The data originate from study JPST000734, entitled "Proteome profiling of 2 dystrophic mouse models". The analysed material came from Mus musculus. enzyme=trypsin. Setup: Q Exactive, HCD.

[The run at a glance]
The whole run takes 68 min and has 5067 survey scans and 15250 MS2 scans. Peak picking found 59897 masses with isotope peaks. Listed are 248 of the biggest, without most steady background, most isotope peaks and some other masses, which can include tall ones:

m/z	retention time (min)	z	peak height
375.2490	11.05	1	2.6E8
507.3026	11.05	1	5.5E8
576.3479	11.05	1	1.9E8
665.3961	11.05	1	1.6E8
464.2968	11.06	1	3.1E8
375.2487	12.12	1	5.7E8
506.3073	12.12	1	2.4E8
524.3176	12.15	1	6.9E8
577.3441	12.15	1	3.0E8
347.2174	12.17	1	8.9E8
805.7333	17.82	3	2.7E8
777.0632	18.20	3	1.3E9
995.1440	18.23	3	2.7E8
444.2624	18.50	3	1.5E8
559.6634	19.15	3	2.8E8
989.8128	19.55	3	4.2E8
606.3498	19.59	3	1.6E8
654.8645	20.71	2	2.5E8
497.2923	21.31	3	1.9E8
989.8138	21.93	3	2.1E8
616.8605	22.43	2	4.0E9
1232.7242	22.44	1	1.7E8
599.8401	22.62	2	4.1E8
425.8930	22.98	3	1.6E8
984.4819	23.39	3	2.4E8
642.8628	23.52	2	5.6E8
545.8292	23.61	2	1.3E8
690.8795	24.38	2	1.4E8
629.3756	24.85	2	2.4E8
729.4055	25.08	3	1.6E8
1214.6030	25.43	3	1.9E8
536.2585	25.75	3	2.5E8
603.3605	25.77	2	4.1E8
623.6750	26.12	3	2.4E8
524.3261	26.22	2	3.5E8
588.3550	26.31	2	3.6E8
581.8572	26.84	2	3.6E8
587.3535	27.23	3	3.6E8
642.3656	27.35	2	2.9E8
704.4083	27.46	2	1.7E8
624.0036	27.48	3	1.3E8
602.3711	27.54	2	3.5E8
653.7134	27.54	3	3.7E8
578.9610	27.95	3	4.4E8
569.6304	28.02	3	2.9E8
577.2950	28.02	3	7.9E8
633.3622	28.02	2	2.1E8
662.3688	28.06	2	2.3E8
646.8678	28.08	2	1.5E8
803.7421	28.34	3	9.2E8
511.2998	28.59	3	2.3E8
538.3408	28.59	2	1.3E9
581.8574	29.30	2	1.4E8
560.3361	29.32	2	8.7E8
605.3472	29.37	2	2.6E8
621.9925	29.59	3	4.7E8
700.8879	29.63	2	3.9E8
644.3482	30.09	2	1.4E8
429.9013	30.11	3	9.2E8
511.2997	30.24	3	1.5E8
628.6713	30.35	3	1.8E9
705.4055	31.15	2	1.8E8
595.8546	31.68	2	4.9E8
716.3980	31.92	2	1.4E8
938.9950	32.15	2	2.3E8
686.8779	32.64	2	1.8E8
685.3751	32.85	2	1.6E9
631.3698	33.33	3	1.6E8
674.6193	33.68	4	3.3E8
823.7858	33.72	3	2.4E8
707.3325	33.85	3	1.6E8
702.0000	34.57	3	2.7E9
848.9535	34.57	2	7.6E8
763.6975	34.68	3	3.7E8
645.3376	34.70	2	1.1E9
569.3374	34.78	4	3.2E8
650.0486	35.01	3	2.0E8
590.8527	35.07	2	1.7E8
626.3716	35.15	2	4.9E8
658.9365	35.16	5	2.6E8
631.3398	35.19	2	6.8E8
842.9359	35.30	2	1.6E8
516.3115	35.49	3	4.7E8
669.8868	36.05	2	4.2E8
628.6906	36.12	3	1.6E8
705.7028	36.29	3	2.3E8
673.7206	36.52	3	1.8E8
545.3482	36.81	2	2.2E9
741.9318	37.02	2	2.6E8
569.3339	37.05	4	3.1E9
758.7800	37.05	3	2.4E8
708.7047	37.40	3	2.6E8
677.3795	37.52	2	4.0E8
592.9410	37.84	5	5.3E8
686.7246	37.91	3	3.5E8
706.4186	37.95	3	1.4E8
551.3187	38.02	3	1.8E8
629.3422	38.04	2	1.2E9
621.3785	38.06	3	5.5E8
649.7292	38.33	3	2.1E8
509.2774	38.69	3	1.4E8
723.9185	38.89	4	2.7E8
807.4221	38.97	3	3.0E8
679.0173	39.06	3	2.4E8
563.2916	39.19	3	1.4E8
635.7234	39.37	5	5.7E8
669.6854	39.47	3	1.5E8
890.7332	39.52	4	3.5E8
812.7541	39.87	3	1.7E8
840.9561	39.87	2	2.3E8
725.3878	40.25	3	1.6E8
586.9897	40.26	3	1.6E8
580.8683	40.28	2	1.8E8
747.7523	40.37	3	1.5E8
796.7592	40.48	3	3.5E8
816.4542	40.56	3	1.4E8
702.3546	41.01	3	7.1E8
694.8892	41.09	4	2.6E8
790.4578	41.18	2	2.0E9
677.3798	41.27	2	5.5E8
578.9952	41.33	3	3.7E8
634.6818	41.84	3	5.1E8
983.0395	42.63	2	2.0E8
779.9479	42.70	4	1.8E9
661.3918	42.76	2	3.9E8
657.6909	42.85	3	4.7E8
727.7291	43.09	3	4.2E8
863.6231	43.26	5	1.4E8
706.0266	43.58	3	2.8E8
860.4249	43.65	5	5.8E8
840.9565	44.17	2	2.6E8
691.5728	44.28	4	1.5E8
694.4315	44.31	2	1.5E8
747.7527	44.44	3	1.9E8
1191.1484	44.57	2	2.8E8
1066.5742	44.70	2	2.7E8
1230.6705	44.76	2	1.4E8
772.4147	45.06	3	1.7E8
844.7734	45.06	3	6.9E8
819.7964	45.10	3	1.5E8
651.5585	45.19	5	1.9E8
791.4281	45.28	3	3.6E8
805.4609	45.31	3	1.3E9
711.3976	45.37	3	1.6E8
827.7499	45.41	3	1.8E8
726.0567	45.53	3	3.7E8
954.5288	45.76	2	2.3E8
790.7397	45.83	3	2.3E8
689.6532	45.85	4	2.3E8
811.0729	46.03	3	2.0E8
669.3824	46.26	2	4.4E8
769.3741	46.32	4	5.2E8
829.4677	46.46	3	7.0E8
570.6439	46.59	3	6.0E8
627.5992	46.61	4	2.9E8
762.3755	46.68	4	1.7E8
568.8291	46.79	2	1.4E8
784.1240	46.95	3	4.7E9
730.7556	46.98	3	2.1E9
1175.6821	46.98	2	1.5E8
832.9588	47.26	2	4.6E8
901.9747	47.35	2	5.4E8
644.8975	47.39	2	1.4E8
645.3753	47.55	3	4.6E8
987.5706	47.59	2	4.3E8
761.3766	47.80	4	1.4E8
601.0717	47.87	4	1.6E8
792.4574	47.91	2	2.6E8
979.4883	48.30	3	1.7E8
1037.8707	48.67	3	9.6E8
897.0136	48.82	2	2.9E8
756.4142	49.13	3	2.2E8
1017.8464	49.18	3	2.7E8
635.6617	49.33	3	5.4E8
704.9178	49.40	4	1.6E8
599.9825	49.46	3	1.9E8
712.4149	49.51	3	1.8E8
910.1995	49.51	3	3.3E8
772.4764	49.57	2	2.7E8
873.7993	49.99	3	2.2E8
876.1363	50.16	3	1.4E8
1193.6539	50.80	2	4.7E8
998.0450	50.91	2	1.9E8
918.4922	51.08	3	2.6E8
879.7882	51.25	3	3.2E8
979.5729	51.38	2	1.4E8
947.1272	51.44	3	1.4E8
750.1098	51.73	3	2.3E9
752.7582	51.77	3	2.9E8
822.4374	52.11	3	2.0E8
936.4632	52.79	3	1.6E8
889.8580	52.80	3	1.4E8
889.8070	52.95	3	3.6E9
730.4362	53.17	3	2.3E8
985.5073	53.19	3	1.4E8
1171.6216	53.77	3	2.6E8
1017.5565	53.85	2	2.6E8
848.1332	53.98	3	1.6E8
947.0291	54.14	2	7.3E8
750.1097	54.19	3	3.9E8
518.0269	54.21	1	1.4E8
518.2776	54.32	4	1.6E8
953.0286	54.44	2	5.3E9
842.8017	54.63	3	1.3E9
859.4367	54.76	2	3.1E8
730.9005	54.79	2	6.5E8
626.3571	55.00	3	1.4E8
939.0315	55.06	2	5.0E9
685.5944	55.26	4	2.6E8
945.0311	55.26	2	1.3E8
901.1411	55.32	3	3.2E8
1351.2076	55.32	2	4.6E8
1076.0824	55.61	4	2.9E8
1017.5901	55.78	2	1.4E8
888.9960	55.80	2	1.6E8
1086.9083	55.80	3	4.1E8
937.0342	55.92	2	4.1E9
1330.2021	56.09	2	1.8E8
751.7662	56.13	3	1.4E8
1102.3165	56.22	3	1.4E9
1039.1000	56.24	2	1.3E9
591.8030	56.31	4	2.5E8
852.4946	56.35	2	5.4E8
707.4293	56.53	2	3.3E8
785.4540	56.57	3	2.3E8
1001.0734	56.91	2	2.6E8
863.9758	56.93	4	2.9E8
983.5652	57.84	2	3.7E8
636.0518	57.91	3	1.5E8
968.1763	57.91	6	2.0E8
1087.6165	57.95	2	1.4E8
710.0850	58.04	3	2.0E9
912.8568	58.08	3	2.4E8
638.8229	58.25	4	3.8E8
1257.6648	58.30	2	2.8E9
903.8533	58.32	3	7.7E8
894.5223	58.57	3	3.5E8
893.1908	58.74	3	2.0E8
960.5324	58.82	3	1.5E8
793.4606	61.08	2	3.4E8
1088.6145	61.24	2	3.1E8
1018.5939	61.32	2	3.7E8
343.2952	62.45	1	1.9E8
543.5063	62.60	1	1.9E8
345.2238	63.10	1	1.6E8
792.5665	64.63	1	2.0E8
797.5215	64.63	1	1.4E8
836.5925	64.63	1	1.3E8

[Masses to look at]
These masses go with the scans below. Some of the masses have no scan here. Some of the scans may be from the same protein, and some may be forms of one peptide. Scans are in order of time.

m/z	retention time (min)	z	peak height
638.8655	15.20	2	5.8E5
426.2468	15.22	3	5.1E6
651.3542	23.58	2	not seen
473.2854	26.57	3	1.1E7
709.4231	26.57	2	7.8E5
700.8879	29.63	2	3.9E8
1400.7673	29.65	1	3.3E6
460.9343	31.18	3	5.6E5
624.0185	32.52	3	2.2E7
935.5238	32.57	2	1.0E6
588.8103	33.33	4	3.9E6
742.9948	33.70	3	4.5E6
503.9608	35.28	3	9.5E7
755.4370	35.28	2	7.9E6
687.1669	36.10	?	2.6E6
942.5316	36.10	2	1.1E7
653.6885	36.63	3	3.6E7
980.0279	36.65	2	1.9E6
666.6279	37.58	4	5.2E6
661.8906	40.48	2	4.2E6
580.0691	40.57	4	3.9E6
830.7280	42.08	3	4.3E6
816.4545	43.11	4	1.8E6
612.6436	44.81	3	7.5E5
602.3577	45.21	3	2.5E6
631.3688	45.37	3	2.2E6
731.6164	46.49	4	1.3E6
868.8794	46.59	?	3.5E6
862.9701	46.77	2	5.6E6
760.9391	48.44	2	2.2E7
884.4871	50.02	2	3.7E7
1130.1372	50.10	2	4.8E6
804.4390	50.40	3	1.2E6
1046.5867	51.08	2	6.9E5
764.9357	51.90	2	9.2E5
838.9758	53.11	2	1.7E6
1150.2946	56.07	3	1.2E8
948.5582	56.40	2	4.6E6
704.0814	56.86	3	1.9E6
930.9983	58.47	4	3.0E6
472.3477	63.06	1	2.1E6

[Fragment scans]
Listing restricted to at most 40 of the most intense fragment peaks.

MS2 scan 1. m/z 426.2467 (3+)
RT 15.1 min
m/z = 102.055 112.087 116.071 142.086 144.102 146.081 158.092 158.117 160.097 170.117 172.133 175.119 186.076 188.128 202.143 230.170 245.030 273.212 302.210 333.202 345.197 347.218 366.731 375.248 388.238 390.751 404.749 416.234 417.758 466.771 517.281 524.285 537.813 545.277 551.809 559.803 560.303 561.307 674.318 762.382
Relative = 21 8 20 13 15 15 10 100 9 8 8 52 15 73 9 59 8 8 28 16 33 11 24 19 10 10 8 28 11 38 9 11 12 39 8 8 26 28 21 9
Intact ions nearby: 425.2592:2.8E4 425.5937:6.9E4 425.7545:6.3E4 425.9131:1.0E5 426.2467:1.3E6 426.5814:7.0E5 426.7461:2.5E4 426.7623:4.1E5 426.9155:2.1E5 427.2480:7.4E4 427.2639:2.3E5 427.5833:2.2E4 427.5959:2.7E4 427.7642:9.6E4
Rank 1: [TMT6plex]-DAEEAK[TMT6plex]R - firm
From: Aspartate aminotransferase, mitochondrial (Got2, P05202)
Peak labels: 230.170 -> cleaved tag; 175.119 -> y1; 545.277 -> b3; 466.771 -> y6 2+; 345.197 -> b1; 302.210 -> y3 2+; 416.234 -> b2; 366.731 -> y4 2+; 674.318 -> b4; 102.055 -> imm E; 158.092 -> y1-NH3; 388.238 -> a2; 517.281 -> a3; 551.809 -> b6 2+; 112.087 -> imm R-NH3

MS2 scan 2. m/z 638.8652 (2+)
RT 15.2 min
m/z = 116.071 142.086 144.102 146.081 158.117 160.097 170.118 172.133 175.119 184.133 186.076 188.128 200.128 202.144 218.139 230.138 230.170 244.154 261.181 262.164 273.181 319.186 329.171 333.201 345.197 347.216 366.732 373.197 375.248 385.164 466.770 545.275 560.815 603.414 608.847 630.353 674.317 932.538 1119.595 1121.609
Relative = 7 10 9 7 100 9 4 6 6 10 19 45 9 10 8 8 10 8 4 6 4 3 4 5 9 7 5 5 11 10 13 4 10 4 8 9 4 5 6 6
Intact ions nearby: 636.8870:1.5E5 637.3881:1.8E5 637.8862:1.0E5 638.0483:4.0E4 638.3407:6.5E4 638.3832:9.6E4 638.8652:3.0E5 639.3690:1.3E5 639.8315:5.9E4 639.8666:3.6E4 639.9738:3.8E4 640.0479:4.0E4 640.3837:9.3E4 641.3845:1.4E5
Same neutral mass as scan 1, at another charge and at about the same time. Shared peaks include that scan's b1, b3, b4, y1, y4 2+ and y6 2+.
Rank 1: [TMT6plex]-DAEEAK[TMT6plex]R - good
From: Aspartate aminotransferase, mitochondrial (Got2, P05202)
Peak labels: 466.770 -> y6 2+; 230.170 -> cleaved tag; 345.197 -> b1; 630.353 -> precursor-NH3 2+; 175.119 -> y1; 932.538 -> y6; 366.732 -> y4 2+; 603.414 -> y3; 674.317 -> b4; 545.275 -> b3

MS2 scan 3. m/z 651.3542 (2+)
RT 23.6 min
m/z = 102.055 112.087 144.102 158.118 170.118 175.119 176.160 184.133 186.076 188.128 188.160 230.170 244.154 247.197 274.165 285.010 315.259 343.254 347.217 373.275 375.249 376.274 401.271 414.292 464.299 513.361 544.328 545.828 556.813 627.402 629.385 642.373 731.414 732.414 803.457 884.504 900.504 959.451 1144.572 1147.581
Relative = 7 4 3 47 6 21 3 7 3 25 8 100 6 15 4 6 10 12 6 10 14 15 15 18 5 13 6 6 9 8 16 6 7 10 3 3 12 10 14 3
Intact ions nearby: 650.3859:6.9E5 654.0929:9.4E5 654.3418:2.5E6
Rank 1: [TMT6plex]-LAVNQENER - firm
From: Alpha-actinin-2 (Actn2, Q9JI91)
Peak labels: 230.170 -> cleaved tag; 175.119 -> y1; 414.292 -> b2; 513.361 -> b3; 343.254 -> b1; 315.259 -> a1; 959.451 -> y8; 627.402 -> b4; 102.055 -> imm E; 112.087 -> imm R-NH3; 884.504 -> b6

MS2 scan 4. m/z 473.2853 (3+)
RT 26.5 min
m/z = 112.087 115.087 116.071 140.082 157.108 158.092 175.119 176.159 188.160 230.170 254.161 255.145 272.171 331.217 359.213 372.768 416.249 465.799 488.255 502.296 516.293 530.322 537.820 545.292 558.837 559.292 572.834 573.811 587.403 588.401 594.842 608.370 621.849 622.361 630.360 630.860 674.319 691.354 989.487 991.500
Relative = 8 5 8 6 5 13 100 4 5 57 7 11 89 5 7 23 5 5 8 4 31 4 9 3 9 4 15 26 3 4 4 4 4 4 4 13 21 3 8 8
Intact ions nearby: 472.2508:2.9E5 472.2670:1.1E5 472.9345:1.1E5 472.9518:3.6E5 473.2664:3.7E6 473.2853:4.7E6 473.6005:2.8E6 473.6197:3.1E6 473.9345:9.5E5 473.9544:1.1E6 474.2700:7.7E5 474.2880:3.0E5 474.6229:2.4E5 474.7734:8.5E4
Rank 1: [TMT6plex]-EEADK[TMT6plex]LVR - firm
From: Heterogeneous nuclear ribonucleoprotein U-like protein 1 (Hnrnpul1, Q8VDM6)
Peak labels: 175.119 -> y1; 230.170 -> cleaved tag; 516.293 -> b5 2+; 372.768 -> y4 2+; 674.319 -> b4; 572.834 -> b6 2+; 158.092 -> y1-NH3; 112.087 -> imm R-NH3; 488.255 -> b2; 359.213 -> b1; 157.108 -> y1-H2O; 465.799 -> y6 2+; 331.217 -> a1; 530.322 -> y7 2+; 559.292 -> b3

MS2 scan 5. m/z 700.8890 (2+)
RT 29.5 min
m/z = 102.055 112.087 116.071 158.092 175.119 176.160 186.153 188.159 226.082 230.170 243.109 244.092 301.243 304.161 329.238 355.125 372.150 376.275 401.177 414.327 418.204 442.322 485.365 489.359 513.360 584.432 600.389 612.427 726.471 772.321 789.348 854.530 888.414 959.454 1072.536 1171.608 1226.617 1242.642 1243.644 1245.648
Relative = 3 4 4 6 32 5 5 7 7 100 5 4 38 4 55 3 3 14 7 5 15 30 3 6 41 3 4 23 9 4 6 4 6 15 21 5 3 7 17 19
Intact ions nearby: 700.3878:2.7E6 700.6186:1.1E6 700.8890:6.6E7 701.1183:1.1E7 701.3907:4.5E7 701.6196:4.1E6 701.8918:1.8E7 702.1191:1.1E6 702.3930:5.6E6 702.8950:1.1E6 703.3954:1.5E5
Relative to scan 3, this peptide measures about 99.07 Da heavier. The peaks in common include that scan's y1 and y8. Shifted by that mass: that scan's b1 to 442.322 (b2 here), b2 to 513.360 (b3 here), b3 to 612.427 (b4 here), b4 to 726.471 (b5 here).
Rank 1: [TMT6plex]-VLAVNQENER - firm
From: Alpha-actinin-2 (Actn2, Q9JI91)
Peak labels: 230.170 -> cleaved tag; 329.238 -> b1; 513.360 -> b3; 301.243 -> a1; 175.119 -> y1; 442.322 -> b2; 612.427 -> b4; 1072.536 -> y9; 418.204 -> y3; 959.454 -> y8; 726.471 -> b5; 401.177 -> y3-NH3; 226.082 -> internal-EN-H2O; 888.414 -> y7; 158.092 -> y1-NH3; 789.348 -> y6; 243.109 -> internal-NQ; 414.327 -> a2; 112.087 -> imm R-NH3; 854.530 -> b6; 244.092 -> internal-EN; 772.321 -> y6-NH3; 304.161 -> y2; 584.432 -> a4; 485.365 -> a3; 102.055 -> imm E; 372.150 -> internal-NQE

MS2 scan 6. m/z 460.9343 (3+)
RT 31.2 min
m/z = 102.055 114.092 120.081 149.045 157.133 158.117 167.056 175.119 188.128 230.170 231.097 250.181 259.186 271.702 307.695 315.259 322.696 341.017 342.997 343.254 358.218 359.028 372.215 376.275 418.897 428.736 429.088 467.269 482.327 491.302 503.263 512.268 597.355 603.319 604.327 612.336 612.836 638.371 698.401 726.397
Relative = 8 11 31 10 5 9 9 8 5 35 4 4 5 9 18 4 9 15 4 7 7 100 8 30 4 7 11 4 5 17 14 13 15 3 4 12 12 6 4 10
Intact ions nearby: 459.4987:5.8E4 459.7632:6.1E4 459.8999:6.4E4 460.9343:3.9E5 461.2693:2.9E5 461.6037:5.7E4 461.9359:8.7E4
Rank 1: [TMT6plex]-IRDEFDK[TMT6plex] - firm
From: E3 ubiquitin-protein ligase TRIM35 (Trim35, Q8C006)
Peak labels: 230.170 -> cleaved tag; 120.081 -> imm F; 376.275 -> y1; 307.695 -> b3 2+; 491.302 -> y2; 597.355 -> b3-NH3; 503.263 -> b6 2+; 726.397 -> b4-NH3; 102.055 -> imm E; 372.215 -> b4 2+; 343.254 -> b1; 638.371 -> y3; 482.327 -> b2-NH3; 250.181 -> b2 2+; 315.259 -> a1

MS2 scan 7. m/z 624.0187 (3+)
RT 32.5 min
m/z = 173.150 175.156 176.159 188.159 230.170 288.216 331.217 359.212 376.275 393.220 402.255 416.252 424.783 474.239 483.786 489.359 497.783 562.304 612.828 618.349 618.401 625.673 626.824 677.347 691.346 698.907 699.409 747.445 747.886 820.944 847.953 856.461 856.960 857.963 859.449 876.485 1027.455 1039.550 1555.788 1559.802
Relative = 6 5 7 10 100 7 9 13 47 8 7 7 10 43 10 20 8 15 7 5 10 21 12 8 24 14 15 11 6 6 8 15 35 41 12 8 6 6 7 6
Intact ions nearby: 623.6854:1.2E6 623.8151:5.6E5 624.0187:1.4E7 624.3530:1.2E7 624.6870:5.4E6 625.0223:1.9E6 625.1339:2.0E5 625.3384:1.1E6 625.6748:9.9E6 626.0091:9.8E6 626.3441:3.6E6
Rank 1: [TMT6plex]-EDK[TMT6plex]YEEEIK[TMT6plex] - firm
From: Tropomyosin alpha-1 chain (Tpm1, P58771) (or a close relative)
Peak labels: 230.170 -> cleaved tag; 376.275 -> y1; 474.239 -> b2; 691.346 -> b7 2+; 489.359 -> y2; 562.304 -> b5 2+; 699.409 -> y7 2+ 13C; 698.907 -> y7 2+; 359.212 -> b1; 626.824 -> b6 2+; 747.445 -> y4; 618.401 -> y3; 331.217 -> a1; 497.783 -> b4 2+; 876.485 -> y5; 416.252 -> b3 2+; 1039.550 -> y6; 747.886 -> b8 2+

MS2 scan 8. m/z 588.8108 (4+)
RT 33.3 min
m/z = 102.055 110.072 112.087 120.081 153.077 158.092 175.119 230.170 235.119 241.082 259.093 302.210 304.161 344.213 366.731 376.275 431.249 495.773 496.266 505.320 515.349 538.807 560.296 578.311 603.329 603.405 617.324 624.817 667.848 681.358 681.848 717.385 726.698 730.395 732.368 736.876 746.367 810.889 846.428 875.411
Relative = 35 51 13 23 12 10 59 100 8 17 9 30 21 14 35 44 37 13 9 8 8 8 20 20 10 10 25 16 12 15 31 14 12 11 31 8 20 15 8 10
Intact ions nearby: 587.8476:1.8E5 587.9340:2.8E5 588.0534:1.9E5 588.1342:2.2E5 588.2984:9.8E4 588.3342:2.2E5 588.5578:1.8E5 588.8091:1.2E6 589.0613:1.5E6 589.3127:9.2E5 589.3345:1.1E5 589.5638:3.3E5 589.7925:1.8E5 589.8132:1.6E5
Rank 1: [TMT6plex]-NSFREQLEEEEEAK[TMT6plex]R - firm
From: Myosin-9 (Myh9, Q8VDD5)
Peak labels: 230.170 -> cleaved tag; 175.119 -> y1; 431.249 -> b2; 102.055 -> imm E; 366.731 -> y4 2+; 681.848 -> b9 2+; 302.210 -> y3 2+; 617.324 -> b8 2+; 120.081 -> imm F; 746.367 -> b10 2+; 560.296 -> y7 2+; 578.311 -> b3; 241.082 -> internal-EE-H2O; 624.817 -> y8 2+; 681.358 -> y9 2+; 810.889 -> b11 2+; 717.385 -> b4-NH3; 344.213 -> b1; 495.773 -> y6 2+; 112.087 -> imm R-NH3; 875.411 -> b12 2+; 158.092 -> y1-NH3; 496.266 -> b6 2+; 259.093 -> internal-EE; 736.876 -> y10-NH3 2+; 515.349 -> y2-NH3; 846.428 -> b5-NH3

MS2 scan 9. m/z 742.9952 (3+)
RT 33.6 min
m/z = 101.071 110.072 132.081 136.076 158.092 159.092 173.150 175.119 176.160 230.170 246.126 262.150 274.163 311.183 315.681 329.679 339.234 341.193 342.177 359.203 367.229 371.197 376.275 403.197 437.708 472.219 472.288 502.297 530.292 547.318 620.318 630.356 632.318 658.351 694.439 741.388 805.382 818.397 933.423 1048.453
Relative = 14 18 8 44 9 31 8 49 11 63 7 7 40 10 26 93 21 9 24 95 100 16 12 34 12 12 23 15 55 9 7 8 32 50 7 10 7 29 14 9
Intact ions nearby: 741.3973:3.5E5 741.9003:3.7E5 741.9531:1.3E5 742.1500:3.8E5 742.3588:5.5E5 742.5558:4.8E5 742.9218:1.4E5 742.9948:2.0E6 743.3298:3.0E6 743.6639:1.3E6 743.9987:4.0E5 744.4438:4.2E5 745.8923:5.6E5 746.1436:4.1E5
Rank 1: [TMT6plex]-HYQM[Oxidation]SSEADDWC[Carbamidomethyl]IPSR - firm
From: [Pyruvate dehydrogenase (acetyl-transferring)] kinase isozyme 4, mitochondrial (Pdk4, O70571)
Peak labels: 367.229 -> b1; 359.203 -> y3; 329.679 -> b3 2+; 230.170 -> cleaved tag; 530.292 -> b2; 658.351 -> b3; 175.119 -> y1; 136.076 -> imm Y; 403.197 -> b4 2+; 632.318 -> y5; 159.092 -> imm W; 818.397 -> y6; 342.177 -> y3-NH3; 472.288 -> y4; 339.234 -> a1; 110.072 -> imm H; 502.297 -> a2; 933.423 -> y7; 101.071 -> imm Q; 437.708 -> b5-H2O 2+; 741.388 -> b4-CH4SO; 341.193 -> y3-H2O; 1048.453 -> y8; 158.092 -> y1-NH3; 630.356 -> a3; 262.150 -> y2; 805.382 -> b4

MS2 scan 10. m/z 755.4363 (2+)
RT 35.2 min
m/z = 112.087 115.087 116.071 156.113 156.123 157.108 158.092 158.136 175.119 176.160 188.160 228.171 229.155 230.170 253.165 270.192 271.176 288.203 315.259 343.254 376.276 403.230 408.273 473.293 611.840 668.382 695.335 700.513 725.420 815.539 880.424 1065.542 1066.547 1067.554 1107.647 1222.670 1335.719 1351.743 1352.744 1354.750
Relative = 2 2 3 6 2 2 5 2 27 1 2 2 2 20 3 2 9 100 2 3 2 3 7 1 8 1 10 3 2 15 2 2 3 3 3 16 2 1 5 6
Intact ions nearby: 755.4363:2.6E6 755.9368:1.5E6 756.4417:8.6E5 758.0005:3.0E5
Rank 1: [TMT6plex]-LK[TMT6plex]DYEDLR - firm
From: Laminin subunit gamma-1 (Lamc1, P02468)
Peak labels: 288.203 -> y2; 175.119 -> y1; 230.170 -> cleaved tag; 1222.670 -> b6; 815.539 -> b3; 695.335 -> y5; 271.176 -> y2-NH3; 611.840 -> b6 2+; 158.092 -> y1-NH3; 700.513 -> b2; 343.254 -> b1; 403.230 -> y3; 1107.647 -> b5; 315.259 -> a1; 112.087 -> imm R-NH3; 157.108 -> y1-H2O; 270.192 -> y2-H2O; 668.382 -> b7 2+; 473.293 -> internal-K[TMT6plex]D

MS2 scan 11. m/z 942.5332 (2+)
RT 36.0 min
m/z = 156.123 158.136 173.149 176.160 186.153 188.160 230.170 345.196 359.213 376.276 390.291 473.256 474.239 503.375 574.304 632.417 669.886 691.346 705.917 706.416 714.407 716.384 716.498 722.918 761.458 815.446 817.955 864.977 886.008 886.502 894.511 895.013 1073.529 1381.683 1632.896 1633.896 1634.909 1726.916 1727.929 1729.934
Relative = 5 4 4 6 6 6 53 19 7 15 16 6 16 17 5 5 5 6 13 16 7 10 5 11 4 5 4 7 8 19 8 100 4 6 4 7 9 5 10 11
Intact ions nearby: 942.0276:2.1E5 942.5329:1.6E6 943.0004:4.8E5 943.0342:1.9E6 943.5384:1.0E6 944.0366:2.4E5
Rank 1: none found

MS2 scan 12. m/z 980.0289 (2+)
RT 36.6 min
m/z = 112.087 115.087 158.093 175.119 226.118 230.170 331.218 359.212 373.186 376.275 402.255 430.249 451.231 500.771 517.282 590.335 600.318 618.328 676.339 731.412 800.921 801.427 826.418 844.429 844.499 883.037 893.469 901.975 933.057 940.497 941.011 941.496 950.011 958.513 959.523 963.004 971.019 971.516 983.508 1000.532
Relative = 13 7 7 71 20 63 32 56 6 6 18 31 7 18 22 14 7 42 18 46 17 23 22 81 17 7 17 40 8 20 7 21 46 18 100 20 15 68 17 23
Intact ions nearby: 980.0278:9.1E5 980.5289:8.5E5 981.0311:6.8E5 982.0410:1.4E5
Rank 1: [TMT6plex]-EASTLIDRPAPQFER - firm
From: Band 4.1-like protein 2 (Epb41l2, O70318)
Peak labels: 959.523 -> b7; 844.429 -> y7; 175.119 -> y1; 971.516 -> precursor-NH3 2+; 230.170 -> cleaved tag; 359.212 -> b1; 731.412 -> b5; 618.328 -> b4; 331.218 -> a1; 430.249 -> b2; 801.427 -> y14 2+ 13C; 1000.532 -> y8; 826.418 -> y7-H2O; 517.282 -> b3; 226.118 -> internal-PQ; 500.771 -> y8 2+; 676.339 -> y5; 402.255 -> a2; 844.499 -> b6; 983.508 -> y8-NH3; 800.921 -> y14 2+; 971.019 -> precursor-H2O 2+; 590.335 -> a4; 112.087 -> imm R-NH3; 451.231 -> y3; 600.318 -> b4-H2O; 158.093 -> y1-NH3; 373.186 -> internal-PQF

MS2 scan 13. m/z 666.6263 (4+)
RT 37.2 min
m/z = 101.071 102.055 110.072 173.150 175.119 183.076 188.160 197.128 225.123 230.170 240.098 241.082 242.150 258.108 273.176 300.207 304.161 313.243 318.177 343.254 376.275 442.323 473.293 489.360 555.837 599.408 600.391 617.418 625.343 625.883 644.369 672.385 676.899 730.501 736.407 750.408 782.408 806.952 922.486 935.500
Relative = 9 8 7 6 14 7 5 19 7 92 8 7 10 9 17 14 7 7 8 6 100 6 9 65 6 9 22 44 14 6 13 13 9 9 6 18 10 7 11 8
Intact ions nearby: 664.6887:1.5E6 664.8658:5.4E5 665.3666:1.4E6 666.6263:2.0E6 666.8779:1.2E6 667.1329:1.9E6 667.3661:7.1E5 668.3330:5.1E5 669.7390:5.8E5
Rank 1: AQK[TMT6plex]DEEK[TMT6plex]M[Oxidation]EIQEIQLK[TMT6plex] - good
From: Tropomyosin alpha-1 chain (Tpm1, P58771)
Peak labels: 376.275 -> y1; 230.170 -> cleaved tag; 489.360 -> y2; 617.418 -> y3; 600.391 -> y3-NH3; 644.369 -> b7 2+; 672.385 -> b4; 242.150 -> internal-IQ; 782.408 -> b9 2+; 473.293 -> internal-K[TMT6plex]D; 258.108 -> internal-QE; 730.501 -> y4; 101.071 -> imm Q; 599.408 -> y3-H2O; 240.098 -> internal-QE-H2O; 102.055 -> imm E; 183.076 -> b2-NH3

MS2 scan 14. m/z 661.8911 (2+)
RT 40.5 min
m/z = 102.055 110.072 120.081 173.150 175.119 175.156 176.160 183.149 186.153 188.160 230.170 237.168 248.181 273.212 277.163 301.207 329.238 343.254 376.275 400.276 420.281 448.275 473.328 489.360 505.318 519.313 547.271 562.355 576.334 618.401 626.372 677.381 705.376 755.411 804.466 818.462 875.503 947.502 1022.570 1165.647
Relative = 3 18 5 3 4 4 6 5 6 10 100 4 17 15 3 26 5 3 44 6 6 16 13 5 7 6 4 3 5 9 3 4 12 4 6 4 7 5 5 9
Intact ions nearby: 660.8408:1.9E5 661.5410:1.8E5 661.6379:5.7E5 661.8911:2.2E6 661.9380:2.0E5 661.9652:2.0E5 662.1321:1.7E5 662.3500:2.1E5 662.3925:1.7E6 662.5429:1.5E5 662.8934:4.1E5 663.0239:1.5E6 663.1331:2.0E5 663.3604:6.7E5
Rank 1: [TMT6plex]-AFAGELEK[TMT6plex] - firm
From: Guanine nucleotide exchange protein SMCR8 (Smcr8, Q3UMB5)
Peak labels: 230.170 -> cleaved tag; 376.275 -> y1; 301.207 -> b1; 448.275 -> b2; 273.212 -> a1; 705.376 -> b5; 618.401 -> y3; 505.318 -> y2; 875.503 -> y6; 519.313 -> b3; 804.466 -> y5; 420.281 -> a2; 1022.570 -> y7; 120.081 -> imm F; 947.502 -> b7; 576.334 -> b4; 818.462 -> b6; 677.381 -> a5; 102.055 -> imm E

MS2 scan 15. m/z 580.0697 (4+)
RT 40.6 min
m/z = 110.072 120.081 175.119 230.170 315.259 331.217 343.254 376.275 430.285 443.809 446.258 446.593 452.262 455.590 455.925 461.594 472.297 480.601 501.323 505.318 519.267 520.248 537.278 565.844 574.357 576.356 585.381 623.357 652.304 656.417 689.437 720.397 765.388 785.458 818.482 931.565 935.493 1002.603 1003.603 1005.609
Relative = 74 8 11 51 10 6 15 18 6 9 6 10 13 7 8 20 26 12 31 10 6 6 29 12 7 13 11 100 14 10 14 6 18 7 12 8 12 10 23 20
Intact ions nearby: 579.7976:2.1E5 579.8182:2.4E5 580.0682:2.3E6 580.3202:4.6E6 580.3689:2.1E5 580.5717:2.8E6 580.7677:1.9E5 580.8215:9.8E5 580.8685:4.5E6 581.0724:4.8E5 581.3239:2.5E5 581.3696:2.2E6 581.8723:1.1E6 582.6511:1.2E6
Rank 1: [TMT6plex]-TVVK[TMT6plex]DEDHGILDQFSR - firm
From: PALM2-AKAP2 fusion protein (Pakap, O54931)
Peak labels: 623.357 -> b7 2+; 110.072 -> imm H; 230.170 -> cleaved tag; 501.323 -> b5 2+; 537.278 -> y4; 461.594 -> b8 3+; 765.388 -> y6; 652.304 -> y5; 480.601 -> b9 3+; 565.844 -> b6 2+; 935.493 -> y8; 175.119 -> y1; 443.809 -> b4 2+; 120.081 -> imm F; 430.285 -> b2; 519.267 -> y4-H2O; 520.248 -> y4-NH3; 720.397 -> b9 2+; 331.217 -> b1

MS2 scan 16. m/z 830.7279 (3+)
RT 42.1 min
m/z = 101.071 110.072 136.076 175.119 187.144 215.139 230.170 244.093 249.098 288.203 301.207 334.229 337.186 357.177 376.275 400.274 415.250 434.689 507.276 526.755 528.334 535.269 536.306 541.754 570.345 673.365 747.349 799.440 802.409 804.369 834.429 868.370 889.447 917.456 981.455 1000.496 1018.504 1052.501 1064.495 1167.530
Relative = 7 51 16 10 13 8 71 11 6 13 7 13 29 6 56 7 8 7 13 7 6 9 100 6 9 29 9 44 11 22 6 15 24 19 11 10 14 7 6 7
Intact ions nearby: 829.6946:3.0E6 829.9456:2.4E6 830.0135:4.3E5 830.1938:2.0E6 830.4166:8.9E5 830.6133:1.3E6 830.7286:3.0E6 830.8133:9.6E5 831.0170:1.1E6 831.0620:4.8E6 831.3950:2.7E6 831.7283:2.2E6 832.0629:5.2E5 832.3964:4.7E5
Rank 1: [TMT6plex]-SW[Dioxidation]M[Oxidation]EGLTLQDYSEHC[Carbamidomethyl]K[TMT6plex] - good
From: 26S proteasome non-ATPase regulatory subunit 14 (Psmd14, O35593)
Peak labels: 536.306 -> y2; 230.170 -> cleaved tag; 376.275 -> y1; 110.072 -> imm H; 337.186 -> y3 2+; 673.365 -> y3; 889.447 -> y5; 804.369 -> b5-CH4SO; 917.456 -> b6-CH4SO; 136.076 -> imm Y; 868.370 -> b5; 1018.504 -> b7-CH4SO; 187.144 -> internal-LT-CO; 507.276 -> a2; 244.093 -> internal-QD; 802.409 -> y4; 981.455 -> b6; 747.349 -> b4-CH4SO; 535.269 -> b2; 215.139 -> internal-LT; 1052.501 -> y6; 101.071 -> imm Q; 1167.530 -> y7; 526.755 -> y6 2+; 1064.495 -> b7-H2O; 357.177 -> internal-LQD

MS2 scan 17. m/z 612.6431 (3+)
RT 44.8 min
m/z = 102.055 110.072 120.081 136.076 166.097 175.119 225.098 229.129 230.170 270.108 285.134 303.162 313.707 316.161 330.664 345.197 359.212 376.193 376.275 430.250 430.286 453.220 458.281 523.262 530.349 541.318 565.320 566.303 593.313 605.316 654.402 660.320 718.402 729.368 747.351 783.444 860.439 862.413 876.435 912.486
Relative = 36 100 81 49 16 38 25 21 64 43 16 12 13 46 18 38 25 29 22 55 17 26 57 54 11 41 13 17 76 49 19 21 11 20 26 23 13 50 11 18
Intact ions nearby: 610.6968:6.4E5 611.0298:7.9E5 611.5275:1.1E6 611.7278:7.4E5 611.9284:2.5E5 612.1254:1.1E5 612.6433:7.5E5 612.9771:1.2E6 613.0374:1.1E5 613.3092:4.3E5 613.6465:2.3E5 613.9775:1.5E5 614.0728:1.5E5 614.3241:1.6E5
Rank 1: [TMT6plex]-DIM[Oxidation]IEELSHFSNR - firm
From: Myozenin-2 (Myoz2, Q9JJW5)
Peak labels: 110.072 -> imm H; 120.081 -> imm F; 230.170 -> cleaved tag; 458.281 -> b2; 523.262 -> y4; 605.316 -> b3; 541.318 -> b3-CH4SO; 175.119 -> y1; 345.197 -> b1; 102.055 -> imm E; 376.193 -> y3; 747.351 -> y6; 225.098 -> internal-SH; 783.444 -> b5-CH4SO; 660.320 -> y5; 654.402 -> b4-CH4SO; 912.486 -> b6-CH4SO; 330.664 -> y5 2+; 430.286 -> a2; 285.134 -> internal-HF; 860.439 -> y7; 718.402 -> b4

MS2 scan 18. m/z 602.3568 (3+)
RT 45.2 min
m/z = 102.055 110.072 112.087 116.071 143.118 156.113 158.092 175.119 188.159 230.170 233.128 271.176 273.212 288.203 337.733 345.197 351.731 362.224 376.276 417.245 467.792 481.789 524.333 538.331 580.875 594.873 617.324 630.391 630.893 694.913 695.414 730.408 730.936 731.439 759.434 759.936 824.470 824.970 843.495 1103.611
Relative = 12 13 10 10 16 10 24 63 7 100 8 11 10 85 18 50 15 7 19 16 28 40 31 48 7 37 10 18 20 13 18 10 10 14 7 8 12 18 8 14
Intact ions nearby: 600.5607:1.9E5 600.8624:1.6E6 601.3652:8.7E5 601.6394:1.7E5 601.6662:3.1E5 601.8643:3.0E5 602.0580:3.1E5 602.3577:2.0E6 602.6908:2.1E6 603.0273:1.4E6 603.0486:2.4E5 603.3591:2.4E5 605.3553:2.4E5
Rank 1: [TMT6plex]-DK[TMT6plex]PYILAEELR - firm
From: Alpha-actinin-2 (Actn2, Q9JI91)
Peak labels: 230.170 -> cleaved tag; 288.203 -> y2; 175.119 -> y1; 345.197 -> b1; 538.331 -> b5 2+; 481.789 -> b4 2+; 594.873 -> b6 2+; 158.092 -> y1-NH3; 630.893 -> b7 2+ 13C; 630.391 -> b7 2+; 695.414 -> b8 2+ 13C; 417.245 -> y3; 351.731 -> b2 2+; 731.439 -> y10 2+ 13C; 1103.611 -> y9; 694.913 -> b8 2+; 102.055 -> imm E; 271.176 -> y2-NH3; 730.936 -> y10 2+; 730.408 -> y6; 617.324 -> y5; 112.087 -> imm R-NH3; 759.936 -> b9 2+ 13C; 843.495 -> y7; 759.434 -> b9 2+

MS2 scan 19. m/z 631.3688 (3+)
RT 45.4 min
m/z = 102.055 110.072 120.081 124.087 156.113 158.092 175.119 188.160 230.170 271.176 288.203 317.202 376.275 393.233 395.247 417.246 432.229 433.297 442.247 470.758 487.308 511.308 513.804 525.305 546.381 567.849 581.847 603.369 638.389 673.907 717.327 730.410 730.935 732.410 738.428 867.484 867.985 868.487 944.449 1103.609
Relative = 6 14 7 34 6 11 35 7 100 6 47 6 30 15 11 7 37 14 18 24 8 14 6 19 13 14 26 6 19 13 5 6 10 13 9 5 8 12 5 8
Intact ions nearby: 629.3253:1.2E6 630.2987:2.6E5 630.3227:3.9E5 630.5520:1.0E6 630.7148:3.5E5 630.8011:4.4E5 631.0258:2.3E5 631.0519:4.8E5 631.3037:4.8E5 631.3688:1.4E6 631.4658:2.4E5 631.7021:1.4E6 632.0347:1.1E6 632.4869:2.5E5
Compared with scan 18, this peptide measures about 87.04 Da heavier. Recurring here: scan 18's y1, y2, y3, y6, y9 and y10 2+. Shifted by that mass, divided by the ion's charge: scan 18's b1 to 432.229 (b2 here), b2 2+ to 395.247 (b3 2+ here), b4 2+ to 525.305 (b5 2+ here), b5 2+ to 581.847 (b6 2+ here), b6 2+ to 638.389 (b7 2+ here).
Rank 1: [TMT6plex]-SDK[TMT6plex]PYILAEELR - firm
From: Alpha-actinin-2 (Actn2, Q9JI91)
Peak labels: 230.170 -> cleaved tag; 288.203 -> y2; 432.229 -> b2; 175.119 -> y1; 581.847 -> b6 2+; 525.305 -> b5 2+; 638.389 -> b7 2+; 673.907 -> b8 2+; 395.247 -> b3 2+; 158.092 -> y1-NH3; 730.935 -> y10 2+; 738.428 -> b9 2+; 1103.609 -> y9; 417.246 -> y3; 271.176 -> y2-NH3; 730.410 -> y6; 317.202 -> b1; 102.055 -> imm E

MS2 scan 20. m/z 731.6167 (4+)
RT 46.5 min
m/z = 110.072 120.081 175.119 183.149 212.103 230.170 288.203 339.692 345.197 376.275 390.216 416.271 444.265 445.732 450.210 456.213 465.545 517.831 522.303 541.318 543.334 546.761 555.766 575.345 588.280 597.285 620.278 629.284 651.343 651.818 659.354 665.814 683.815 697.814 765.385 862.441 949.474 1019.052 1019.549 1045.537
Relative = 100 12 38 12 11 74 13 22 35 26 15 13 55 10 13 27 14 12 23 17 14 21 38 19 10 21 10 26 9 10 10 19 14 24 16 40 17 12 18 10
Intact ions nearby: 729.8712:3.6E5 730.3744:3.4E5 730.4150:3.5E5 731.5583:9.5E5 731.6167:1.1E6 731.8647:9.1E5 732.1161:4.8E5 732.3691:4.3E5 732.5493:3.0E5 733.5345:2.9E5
Rank 1: [TMT6plex]-DVPHTESDM[Oxidation]HLLSGPLSPNESFLR - firm
From: E3 ubiquitin-protein ligase HERC2 (Herc2, Q4U2R1)
Peak labels: 110.072 -> imm H; 230.170 -> cleaved tag; 444.265 -> b2; 862.441 -> y7; 175.119 -> y1; 555.766 -> b8 2+; 345.197 -> b1; 629.284 -> b9 2+; 697.814 -> b10 2+; 522.303 -> y4; 339.692 -> b4 2+; 546.761 -> b8-H2O 2+; 541.318 -> b3; 949.474 -> y8; 765.385 -> y6; 390.216 -> b5 2+; 465.545 -> b10 3+; 288.203 -> y2; 416.271 -> a2; 120.081 -> imm F; 212.103 -> internal-PN; 1045.537 -> y9-NH3; 620.278 -> b9-H2O 2+; 445.732 -> b6-H2O 2+; 651.343 -> y5

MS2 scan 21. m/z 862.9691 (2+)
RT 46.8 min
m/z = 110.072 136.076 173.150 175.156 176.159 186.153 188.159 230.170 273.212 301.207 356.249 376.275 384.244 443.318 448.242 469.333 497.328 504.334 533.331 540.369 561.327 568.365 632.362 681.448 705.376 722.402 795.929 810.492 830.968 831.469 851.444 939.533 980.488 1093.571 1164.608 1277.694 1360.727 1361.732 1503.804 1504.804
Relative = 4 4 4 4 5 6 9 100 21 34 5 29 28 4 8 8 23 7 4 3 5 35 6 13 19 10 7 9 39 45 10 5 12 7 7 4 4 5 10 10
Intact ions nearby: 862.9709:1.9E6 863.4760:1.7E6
Rank 1: [TMT6plex]-AM[Oxidation]LAIEEW[Dioxidation]QK[TMT6plex] - good
From: EH domain-binding protein 1-like protein 1 (Ehbp1l1, Q99MS7)
Peak labels: 230.170 -> cleaved tag; 831.469 -> precursor-CH4SO 2+ 13C; 830.968 -> precursor-CH4SO 2+; 568.365 -> b4-CH4SO; 301.207 -> b1; 376.275 -> y1; 384.244 -> b2-CH4SO; 497.328 -> b3-CH4SO; 273.212 -> a1; 705.376 -> y3-NH3; 681.448 -> b5-CH4SO; 980.488 -> y5; 851.444 -> y4; 722.402 -> y3; 810.492 -> b6-CH4SO; 448.242 -> b2; 1093.571 -> y6; 1164.608 -> y7; 504.334 -> y2; 632.362 -> b4; 1361.732 -> y9-CH4SO 13C; 939.533 -> b7-CH4SO; 561.327 -> b3; 1360.727 -> y9-CH4SO; 1277.694 -> y8; 533.331 -> a3

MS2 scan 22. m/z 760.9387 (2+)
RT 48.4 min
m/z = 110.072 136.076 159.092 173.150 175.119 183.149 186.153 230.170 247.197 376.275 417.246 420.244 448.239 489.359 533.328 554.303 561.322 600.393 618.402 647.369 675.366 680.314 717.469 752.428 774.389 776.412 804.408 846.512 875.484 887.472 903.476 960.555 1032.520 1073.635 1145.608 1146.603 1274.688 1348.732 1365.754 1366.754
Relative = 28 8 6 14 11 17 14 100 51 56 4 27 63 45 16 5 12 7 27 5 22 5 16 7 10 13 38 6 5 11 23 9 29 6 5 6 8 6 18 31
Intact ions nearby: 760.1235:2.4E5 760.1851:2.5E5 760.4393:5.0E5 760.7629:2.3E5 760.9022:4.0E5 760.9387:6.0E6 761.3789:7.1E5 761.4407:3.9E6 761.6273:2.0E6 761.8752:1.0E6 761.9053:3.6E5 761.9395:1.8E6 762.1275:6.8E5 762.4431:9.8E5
Rank 1: [TMT6plex]-W[Dioxidation]LNEVELK[TMT6plex] - good
From: Dystrophin (Dmd, P11531)
Peak labels: 230.170 -> cleaved tag; 448.239 -> b1; 376.275 -> y1; 489.359 -> y2; 804.408 -> b4; 1032.520 -> b6; 618.402 -> y3; 420.244 -> a1; 903.476 -> b5; 675.366 -> b3; 533.328 -> a2; 717.469 -> y4; 776.412 -> a4; 561.322 -> b2; 960.555 -> y6; 600.393 -> y3-H2O; 752.428 -> precursor-NH3 2+; 1073.635 -> y7; 846.512 -> y5; 159.092 -> imm W; 1146.603 -> b7 13C; 1145.608 -> b7; 647.369 -> a3; 875.484 -> a5

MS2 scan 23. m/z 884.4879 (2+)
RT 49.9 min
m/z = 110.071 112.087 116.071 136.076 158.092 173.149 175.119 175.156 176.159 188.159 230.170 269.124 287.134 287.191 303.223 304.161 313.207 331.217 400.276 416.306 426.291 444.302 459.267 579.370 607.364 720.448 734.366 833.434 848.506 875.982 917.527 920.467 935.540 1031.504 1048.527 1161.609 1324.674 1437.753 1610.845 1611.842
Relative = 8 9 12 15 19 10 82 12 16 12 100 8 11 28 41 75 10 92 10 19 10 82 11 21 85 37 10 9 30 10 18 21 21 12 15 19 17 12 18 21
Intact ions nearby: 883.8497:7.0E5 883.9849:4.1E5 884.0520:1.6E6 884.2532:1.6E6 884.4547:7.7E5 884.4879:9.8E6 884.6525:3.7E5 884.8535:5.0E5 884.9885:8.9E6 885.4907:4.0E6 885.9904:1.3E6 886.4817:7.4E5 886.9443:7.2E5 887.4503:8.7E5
Rank 1: [TMT6plex]-TLYLQSVTSIEER - firm
From: NEDD8-activating enzyme E1 catalytic subunit (Uba3, Q8C878)
Peak labels: 230.170 -> cleaved tag; 331.217 -> b1; 607.364 -> b3; 444.302 -> b2; 175.119 -> y1; 304.161 -> y2; 303.223 -> a1; 720.448 -> b4; 848.506 -> b5; 579.370 -> a3; 920.467 -> y8; 935.540 -> b6; 416.306 -> a2; 158.092 -> y1-NH3; 1161.609 -> y10; 917.527 -> b6-H2O; 1324.674 -> y11; 1048.527 -> y9; 136.076 -> imm Y; 1031.504 -> y9-NH3; 1437.753 -> y12; 287.134 -> y2-NH3; 734.366 -> y6; 426.291 -> b2-H2O; 875.982 -> precursor-NH3 2+; 112.087 -> imm R-NH3; 833.434 -> y7

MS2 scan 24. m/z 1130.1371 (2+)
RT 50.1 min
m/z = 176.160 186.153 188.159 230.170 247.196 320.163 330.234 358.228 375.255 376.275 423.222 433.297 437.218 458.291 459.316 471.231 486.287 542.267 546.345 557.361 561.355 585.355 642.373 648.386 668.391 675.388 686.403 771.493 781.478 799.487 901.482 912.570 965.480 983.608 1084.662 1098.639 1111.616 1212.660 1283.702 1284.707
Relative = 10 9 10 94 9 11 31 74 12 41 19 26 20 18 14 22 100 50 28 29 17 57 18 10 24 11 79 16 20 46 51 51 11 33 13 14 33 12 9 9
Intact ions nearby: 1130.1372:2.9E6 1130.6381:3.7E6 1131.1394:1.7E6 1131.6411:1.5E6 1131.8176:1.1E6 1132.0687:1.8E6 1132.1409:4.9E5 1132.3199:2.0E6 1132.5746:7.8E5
Rank 1: [TMT6plex]-QQVTILATPLPEESM[Oxidation]K[TMT6plex] - firm
From: Syntaxin-4 (Stx4, P70452)
Peak labels: 486.287 -> b2; 230.170 -> cleaved tag; 686.403 -> b4; 358.228 -> b1; 585.355 -> b3; 912.570 -> b6; 901.482 -> y6-CH4SO; 799.487 -> b5; 376.275 -> y1; 1111.616 -> y8-CH4SO; 983.608 -> b7; 330.234 -> a1; 557.361 -> a3; 546.345 -> y3-CH4SO; 668.391 -> b4-H2O; 781.478 -> b5-H2O; 458.291 -> a2; 771.493 -> a5; 459.316 -> y2-CH4SO; 1084.662 -> b8; 1212.660 -> y9-CH4SO; 965.480 -> y6; 675.388 -> y4-CH4SO; 1284.707 -> y10-CH4SO 13C; 1283.702 -> y10-CH4SO

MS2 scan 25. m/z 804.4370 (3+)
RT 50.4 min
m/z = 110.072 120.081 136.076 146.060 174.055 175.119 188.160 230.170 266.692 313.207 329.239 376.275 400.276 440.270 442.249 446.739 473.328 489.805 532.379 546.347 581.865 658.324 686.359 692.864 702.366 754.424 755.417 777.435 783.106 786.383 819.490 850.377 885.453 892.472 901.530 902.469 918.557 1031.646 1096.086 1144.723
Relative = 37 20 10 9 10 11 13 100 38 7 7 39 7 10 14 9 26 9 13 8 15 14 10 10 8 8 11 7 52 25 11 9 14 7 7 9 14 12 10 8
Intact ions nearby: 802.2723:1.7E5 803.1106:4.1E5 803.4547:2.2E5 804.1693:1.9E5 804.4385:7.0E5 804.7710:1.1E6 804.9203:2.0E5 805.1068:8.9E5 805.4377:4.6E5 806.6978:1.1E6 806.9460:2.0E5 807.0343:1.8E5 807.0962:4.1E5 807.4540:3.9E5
Rank 1: [TMT6plex]-M[Oxidation]ESEQVW[Trp->Kynurenin]QLLVTADRK[TMT6plex] - tentative
From: Immunoglobulin-like and fibronectin type III domain-containing protein 1 (Igfn1, Q3KNY0), if the peptide is right
Peak labels: 230.170 -> cleaved tag; 783.106 -> precursor-CH4SO 3+; 376.275 -> y1; 266.692 -> y2 2+; 786.383 -> b5-CH4SO; 885.453 -> b6-CH4SO; 658.324 -> b4-CH4SO; 442.249 -> b2-CH4SO; 918.557 -> y6; 532.379 -> y2; 1031.646 -> y7; 819.490 -> y5; 850.377 -> b5; 1144.723 -> y8; 901.530 -> y6-NH3

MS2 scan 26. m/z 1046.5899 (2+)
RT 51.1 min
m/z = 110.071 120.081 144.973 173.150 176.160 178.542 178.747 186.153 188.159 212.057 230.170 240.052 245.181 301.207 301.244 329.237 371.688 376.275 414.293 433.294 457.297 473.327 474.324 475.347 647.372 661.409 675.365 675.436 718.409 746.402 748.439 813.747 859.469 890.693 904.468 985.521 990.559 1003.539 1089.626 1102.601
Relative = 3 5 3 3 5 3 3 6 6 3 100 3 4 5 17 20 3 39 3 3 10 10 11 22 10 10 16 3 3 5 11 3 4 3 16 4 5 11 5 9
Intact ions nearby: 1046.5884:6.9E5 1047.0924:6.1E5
Rank 1: [TMT6plex]-VQW[Dioxidation]AGTVVLESGEVK[TMT6plex] - good
From: EH domain-binding protein 1-like protein 1 (Ehbp1l1, Q99MS7)
Peak labels: 230.170 -> cleaved tag; 376.275 -> y1; 475.347 -> y2; 329.237 -> b1; 301.244 -> a1; 675.365 -> b3; 904.468 -> b6; 748.439 -> y5; 1003.539 -> b7; 661.409 -> y4; 647.372 -> a3; 457.297 -> b2; 1102.601 -> b8; 1089.626 -> y8; 990.559 -> y7; 746.402 -> b4; 985.521 -> b7-H2O; 859.469 -> y6-H2O; 718.409 -> a4

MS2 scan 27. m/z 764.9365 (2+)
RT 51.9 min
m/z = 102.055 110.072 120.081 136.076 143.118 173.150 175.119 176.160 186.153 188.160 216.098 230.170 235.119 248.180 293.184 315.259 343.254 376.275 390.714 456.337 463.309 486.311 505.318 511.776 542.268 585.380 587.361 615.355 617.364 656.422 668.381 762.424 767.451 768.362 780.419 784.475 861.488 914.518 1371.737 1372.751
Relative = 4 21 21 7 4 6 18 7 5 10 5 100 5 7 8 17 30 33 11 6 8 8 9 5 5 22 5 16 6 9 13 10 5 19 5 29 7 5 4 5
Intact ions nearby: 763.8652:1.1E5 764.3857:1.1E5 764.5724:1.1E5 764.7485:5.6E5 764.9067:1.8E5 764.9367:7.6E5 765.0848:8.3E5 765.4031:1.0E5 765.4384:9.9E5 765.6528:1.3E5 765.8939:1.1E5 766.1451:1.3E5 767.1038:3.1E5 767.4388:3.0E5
Rank 1: [TMT6plex]-IE[Methyl]EFVYEK[TMT6plex] - good
From: Endophilin-B1 (Sh3glb1, Q9JK48)
Peak labels: 230.170 -> cleaved tag; 376.275 -> y1; 343.254 -> b1; 120.081 -> imm F; 315.259 -> a1; 615.355 -> b3; 668.381 -> y3; 762.424 -> b4; 505.318 -> y2; 486.311 -> b2; 136.076 -> imm Y; 861.488 -> b5; 587.361 -> a3; 914.518 -> y5; 767.451 -> y4; 102.055 -> imm E

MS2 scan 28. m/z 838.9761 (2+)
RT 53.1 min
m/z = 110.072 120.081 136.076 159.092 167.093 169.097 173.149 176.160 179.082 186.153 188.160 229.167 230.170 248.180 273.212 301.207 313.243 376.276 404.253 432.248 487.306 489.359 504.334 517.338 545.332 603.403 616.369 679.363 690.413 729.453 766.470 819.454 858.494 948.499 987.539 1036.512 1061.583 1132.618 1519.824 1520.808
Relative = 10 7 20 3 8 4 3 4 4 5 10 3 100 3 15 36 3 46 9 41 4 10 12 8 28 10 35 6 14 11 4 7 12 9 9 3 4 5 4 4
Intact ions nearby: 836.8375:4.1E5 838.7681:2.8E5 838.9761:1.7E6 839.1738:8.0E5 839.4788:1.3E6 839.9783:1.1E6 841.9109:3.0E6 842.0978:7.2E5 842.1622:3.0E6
Compared with scan 21, this peptide measures about 47.99 Da lighter. The peaks in common include that scan's b1, y1 and y2.
Rank 1: [TMT6plex]-AMLAIEEWQK[TMT6plex] - firm
From: EH domain-binding protein 1-like protein 1 (Ehbp1l1, Q99MS7)
Peak labels: 230.170 -> cleaved tag; 376.276 -> y1; 432.248 -> b2; 301.207 -> b1; 616.369 -> b4; 545.332 -> b3; 273.212 -> a1; 690.413 -> y3; 504.334 -> y2; 858.494 -> b6; 729.453 -> b5; 404.253 -> a2; 987.539 -> b7; 948.499 -> y5; 517.338 -> a3; 819.454 -> y4; 1132.618 -> y7; 1061.583 -> y6; 487.306 -> y2-NH3; 159.092 -> imm W

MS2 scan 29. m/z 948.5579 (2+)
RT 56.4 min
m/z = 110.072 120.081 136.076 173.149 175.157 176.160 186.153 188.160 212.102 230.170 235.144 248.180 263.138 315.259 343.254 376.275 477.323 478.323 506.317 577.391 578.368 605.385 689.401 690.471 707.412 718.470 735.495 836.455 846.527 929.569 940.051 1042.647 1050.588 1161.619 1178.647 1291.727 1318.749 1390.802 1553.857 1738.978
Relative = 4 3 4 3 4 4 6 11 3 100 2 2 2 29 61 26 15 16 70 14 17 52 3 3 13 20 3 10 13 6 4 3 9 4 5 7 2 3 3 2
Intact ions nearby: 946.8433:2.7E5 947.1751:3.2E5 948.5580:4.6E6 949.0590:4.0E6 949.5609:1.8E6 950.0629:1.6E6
Rank 1: [TMT6plex]-LYVIQTLEETTK[TMT6plex] - firm
From: TBC1 domain family member 8B (Tbc1d8b, A3KGB4)
Peak labels: 230.170 -> cleaved tag; 506.317 -> b2; 343.254 -> b1; 605.385 -> b3; 315.259 -> a1; 376.275 -> y1; 718.470 -> b4; 578.368 -> y3; 478.323 -> a2; 477.323 -> y2; 577.391 -> a3; 846.527 -> b5; 707.412 -> y4; 836.455 -> y5; 1050.588 -> y7; 1291.727 -> y9; 929.569 -> b6-H2O; 1178.647 -> y8; 1161.619 -> y8-NH3; 940.051 -> precursor-NH3 2+; 136.076 -> imm Y; 1390.802 -> y10; 690.471 -> a4; 1553.857 -> y11; 689.401 -> y4-H2O; 1042.647 -> b7-H2O; 263.138 -> internal-YV; 235.144 -> internal-YV-CO; 1318.749 -> b9

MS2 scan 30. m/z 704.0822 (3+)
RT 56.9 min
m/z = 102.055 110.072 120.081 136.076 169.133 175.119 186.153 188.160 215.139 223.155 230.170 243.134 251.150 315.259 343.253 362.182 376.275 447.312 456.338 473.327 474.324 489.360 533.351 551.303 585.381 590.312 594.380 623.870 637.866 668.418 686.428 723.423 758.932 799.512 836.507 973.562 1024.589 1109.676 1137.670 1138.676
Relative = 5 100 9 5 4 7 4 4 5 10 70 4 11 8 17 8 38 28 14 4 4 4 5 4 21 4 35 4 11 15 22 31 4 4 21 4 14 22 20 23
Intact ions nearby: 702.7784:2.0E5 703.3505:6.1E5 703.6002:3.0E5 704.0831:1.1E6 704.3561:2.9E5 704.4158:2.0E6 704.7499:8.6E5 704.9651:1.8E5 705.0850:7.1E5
Rank 1: no confident match

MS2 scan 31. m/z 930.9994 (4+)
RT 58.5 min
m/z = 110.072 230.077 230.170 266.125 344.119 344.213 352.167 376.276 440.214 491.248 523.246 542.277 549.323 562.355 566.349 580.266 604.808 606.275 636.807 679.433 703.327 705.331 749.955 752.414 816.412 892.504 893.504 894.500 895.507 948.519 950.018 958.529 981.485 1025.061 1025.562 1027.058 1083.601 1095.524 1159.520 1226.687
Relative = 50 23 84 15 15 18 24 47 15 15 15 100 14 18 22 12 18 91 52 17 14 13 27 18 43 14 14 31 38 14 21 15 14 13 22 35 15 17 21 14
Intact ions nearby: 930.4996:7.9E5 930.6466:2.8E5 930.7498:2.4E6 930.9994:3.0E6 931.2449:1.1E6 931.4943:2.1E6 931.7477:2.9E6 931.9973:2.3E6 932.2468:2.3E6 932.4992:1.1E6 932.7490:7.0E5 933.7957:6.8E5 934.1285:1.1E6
Rank 1: [TMT6plex]-NM[Oxidation]DPLNDNIATLLHQSSDK[TMT6plex]FVSELWK[TMT6plex] at M+2 - good
From: Myosin-9 (Myh9, Q8VDD5)
Peak labels: 542.277 -> b3-CH4SO; 606.275 -> b3; 230.170 -> cleaved tag; 110.072 -> imm H; 376.276 -> y1; 816.412 -> b5; 1025.562 -> y13 2+ 13C; 1159.520 -> b8; 562.355 -> y2; 752.414 -> b5-CH4SO; 344.213 -> b1; 1095.524 -> b8-CH4SO; 344.119 -> internal-NDN; 491.248 -> b2; 440.214 -> internal-DPLN; 703.327 -> b4; 892.504 -> y11 2+; 981.485 -> b7-CH4SO; 1025.061 -> y13 2+

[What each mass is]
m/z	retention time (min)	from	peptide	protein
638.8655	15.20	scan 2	[TMT6plex]-DAEEAK[TMT6plex]R	Got2
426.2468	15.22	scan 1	[TMT6plex]-DAEEAK[TMT6plex]R	Got2
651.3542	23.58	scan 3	[TMT6plex]-LAVNQENER	Actn2
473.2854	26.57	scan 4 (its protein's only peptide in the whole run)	[TMT6plex]-EEADK[TMT6plex]LVR	Hnrnpul1 (rests on one peptide)
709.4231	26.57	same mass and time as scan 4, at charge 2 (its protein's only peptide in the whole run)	[TMT6plex]-EEADK[TMT6plex]LVR	Hnrnpul1 (rests on one peptide)
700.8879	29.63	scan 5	[TMT6plex]-VLAVNQENER	Actn2
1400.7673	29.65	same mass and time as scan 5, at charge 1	[TMT6plex]-VLAVNQENER	Actn2
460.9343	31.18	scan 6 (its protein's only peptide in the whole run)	[TMT6plex]-IRDEFDK[TMT6plex]	Trim35 (rests on one peptide)
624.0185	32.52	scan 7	[TMT6plex]-EDK[TMT6plex]YEEEIK[TMT6plex]	Tpm1 (or a close relative)
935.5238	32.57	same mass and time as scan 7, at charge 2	[TMT6plex]-EDK[TMT6plex]YEEEIK[TMT6plex]	Tpm1 (or a close relative)
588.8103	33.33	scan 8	[TMT6plex]-NSFREQLEEEEEAK[TMT6plex]R	Myh9
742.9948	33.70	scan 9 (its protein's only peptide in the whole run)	[TMT6plex]-HYQM[Oxidation]SSEADDWC[Carbamidomethyl]IPSR	Pdk4 (rests on one peptide)
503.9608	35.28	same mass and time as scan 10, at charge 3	[TMT6plex]-LK[TMT6plex]DYEDLR	Lamc1
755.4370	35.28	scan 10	[TMT6plex]-LK[TMT6plex]DYEDLR	Lamc1
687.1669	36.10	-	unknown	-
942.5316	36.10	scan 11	unknown	-
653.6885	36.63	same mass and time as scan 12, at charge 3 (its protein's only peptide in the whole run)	[TMT6plex]-EASTLIDRPAPQFER	Epb41l2 (rests on one peptide)
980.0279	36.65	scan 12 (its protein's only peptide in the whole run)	[TMT6plex]-EASTLIDRPAPQFER	Epb41l2 (rests on one peptide)
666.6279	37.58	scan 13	AQK[TMT6plex]DEEK[TMT6plex]M[Oxidation]EIQEIQLK[TMT6plex]	Tpm1
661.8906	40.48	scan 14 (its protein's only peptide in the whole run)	[TMT6plex]-AFAGELEK[TMT6plex]	Smcr8 (rests on one peptide)
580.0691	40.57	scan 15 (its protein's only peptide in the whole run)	[TMT6plex]-TVVK[TMT6plex]DEDHGILDQFSR	Pakap (rests on one peptide)
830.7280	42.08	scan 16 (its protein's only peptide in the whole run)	[TMT6plex]-SW[Dioxidation]M[Oxidation]EGLTLQDYSEHC[Carbamidomethyl]K[TMT6plex]	Psmd14 (rests on one peptide)
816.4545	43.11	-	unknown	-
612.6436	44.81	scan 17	[TMT6plex]-DIM[Oxidation]IEELSHFSNR	Myoz2
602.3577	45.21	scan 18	[TMT6plex]-DK[TMT6plex]PYILAEELR	Actn2
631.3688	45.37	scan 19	[TMT6plex]-SDK[TMT6plex]PYILAEELR	Actn2
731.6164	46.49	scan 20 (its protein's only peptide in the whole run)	[TMT6plex]-DVPHTESDM[Oxidation]HLLSGPLSPNESFLR	Herc2 (rests on one peptide)
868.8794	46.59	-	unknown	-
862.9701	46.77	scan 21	[TMT6plex]-AM[Oxidation]LAIEEW[Dioxidation]QK[TMT6plex]	Ehbp1l1
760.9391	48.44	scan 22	[TMT6plex]-W[Dioxidation]LNEVELK[TMT6plex]	Dmd
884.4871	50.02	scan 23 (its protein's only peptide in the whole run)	[TMT6plex]-TLYLQSVTSIEER	Uba3 (rests on one peptide)
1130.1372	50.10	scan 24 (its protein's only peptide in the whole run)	[TMT6plex]-QQVTILATPLPEESM[Oxidation]K[TMT6plex]	Stx4 (rests on one peptide)
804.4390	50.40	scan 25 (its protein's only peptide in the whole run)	[TMT6plex]-M[Oxidation]ESEQVW[Trp->Kynurenin]QLLVTADRK[TMT6plex] (only a guess)	Igfn1, if the peptide is right (rests on one peptide)
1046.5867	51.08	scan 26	[TMT6plex]-VQW[Dioxidation]AGTVVLESGEVK[TMT6plex]	Ehbp1l1
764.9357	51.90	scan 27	[TMT6plex]-IE[Methyl]EFVYEK[TMT6plex]	Sh3glb1
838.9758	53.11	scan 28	[TMT6plex]-AMLAIEEWQK[TMT6plex]	Ehbp1l1
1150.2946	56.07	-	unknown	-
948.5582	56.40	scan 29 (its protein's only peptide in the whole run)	[TMT6plex]-LYVIQTLEETTK[TMT6plex]	Tbc1d8b (rests on one peptide)
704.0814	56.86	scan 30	unknown	-
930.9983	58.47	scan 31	[TMT6plex]-NM[Oxidation]DPLNDNIATLLHQSSDK[TMT6plex]FVSELWK[TMT6plex] at M+2	Myh9
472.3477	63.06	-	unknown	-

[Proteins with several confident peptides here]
- Scans 3, 5, 18 and 19: 4 peptides of Alpha-actinin-2 (Actn2, Q9JI91). These scans cover residues 272-281 and 840-851 of its 894 residues.
- Scans 7 and 13: 2 peptides of Tropomyosin alpha-1 chain (Tpm1, P58771). These scans cover residues 134-149 and 218-226 of its 284 residues. 1 of the peptides could also come from a close relative.
- Scans 8 and 31: 2 peptides of Myosin-9 (Myh9, Q8VDD5). These scans cover residues 588-613 and 1339-1353 of its 1960 residues.
- Scans 21, 26 and 28: 2 peptides of EH domain-binding protein 1-like protein 1 (Ehbp1l1, Q99MS7). These scans cover residues 1049-1063 and 1640-1649 of its 1716 residues.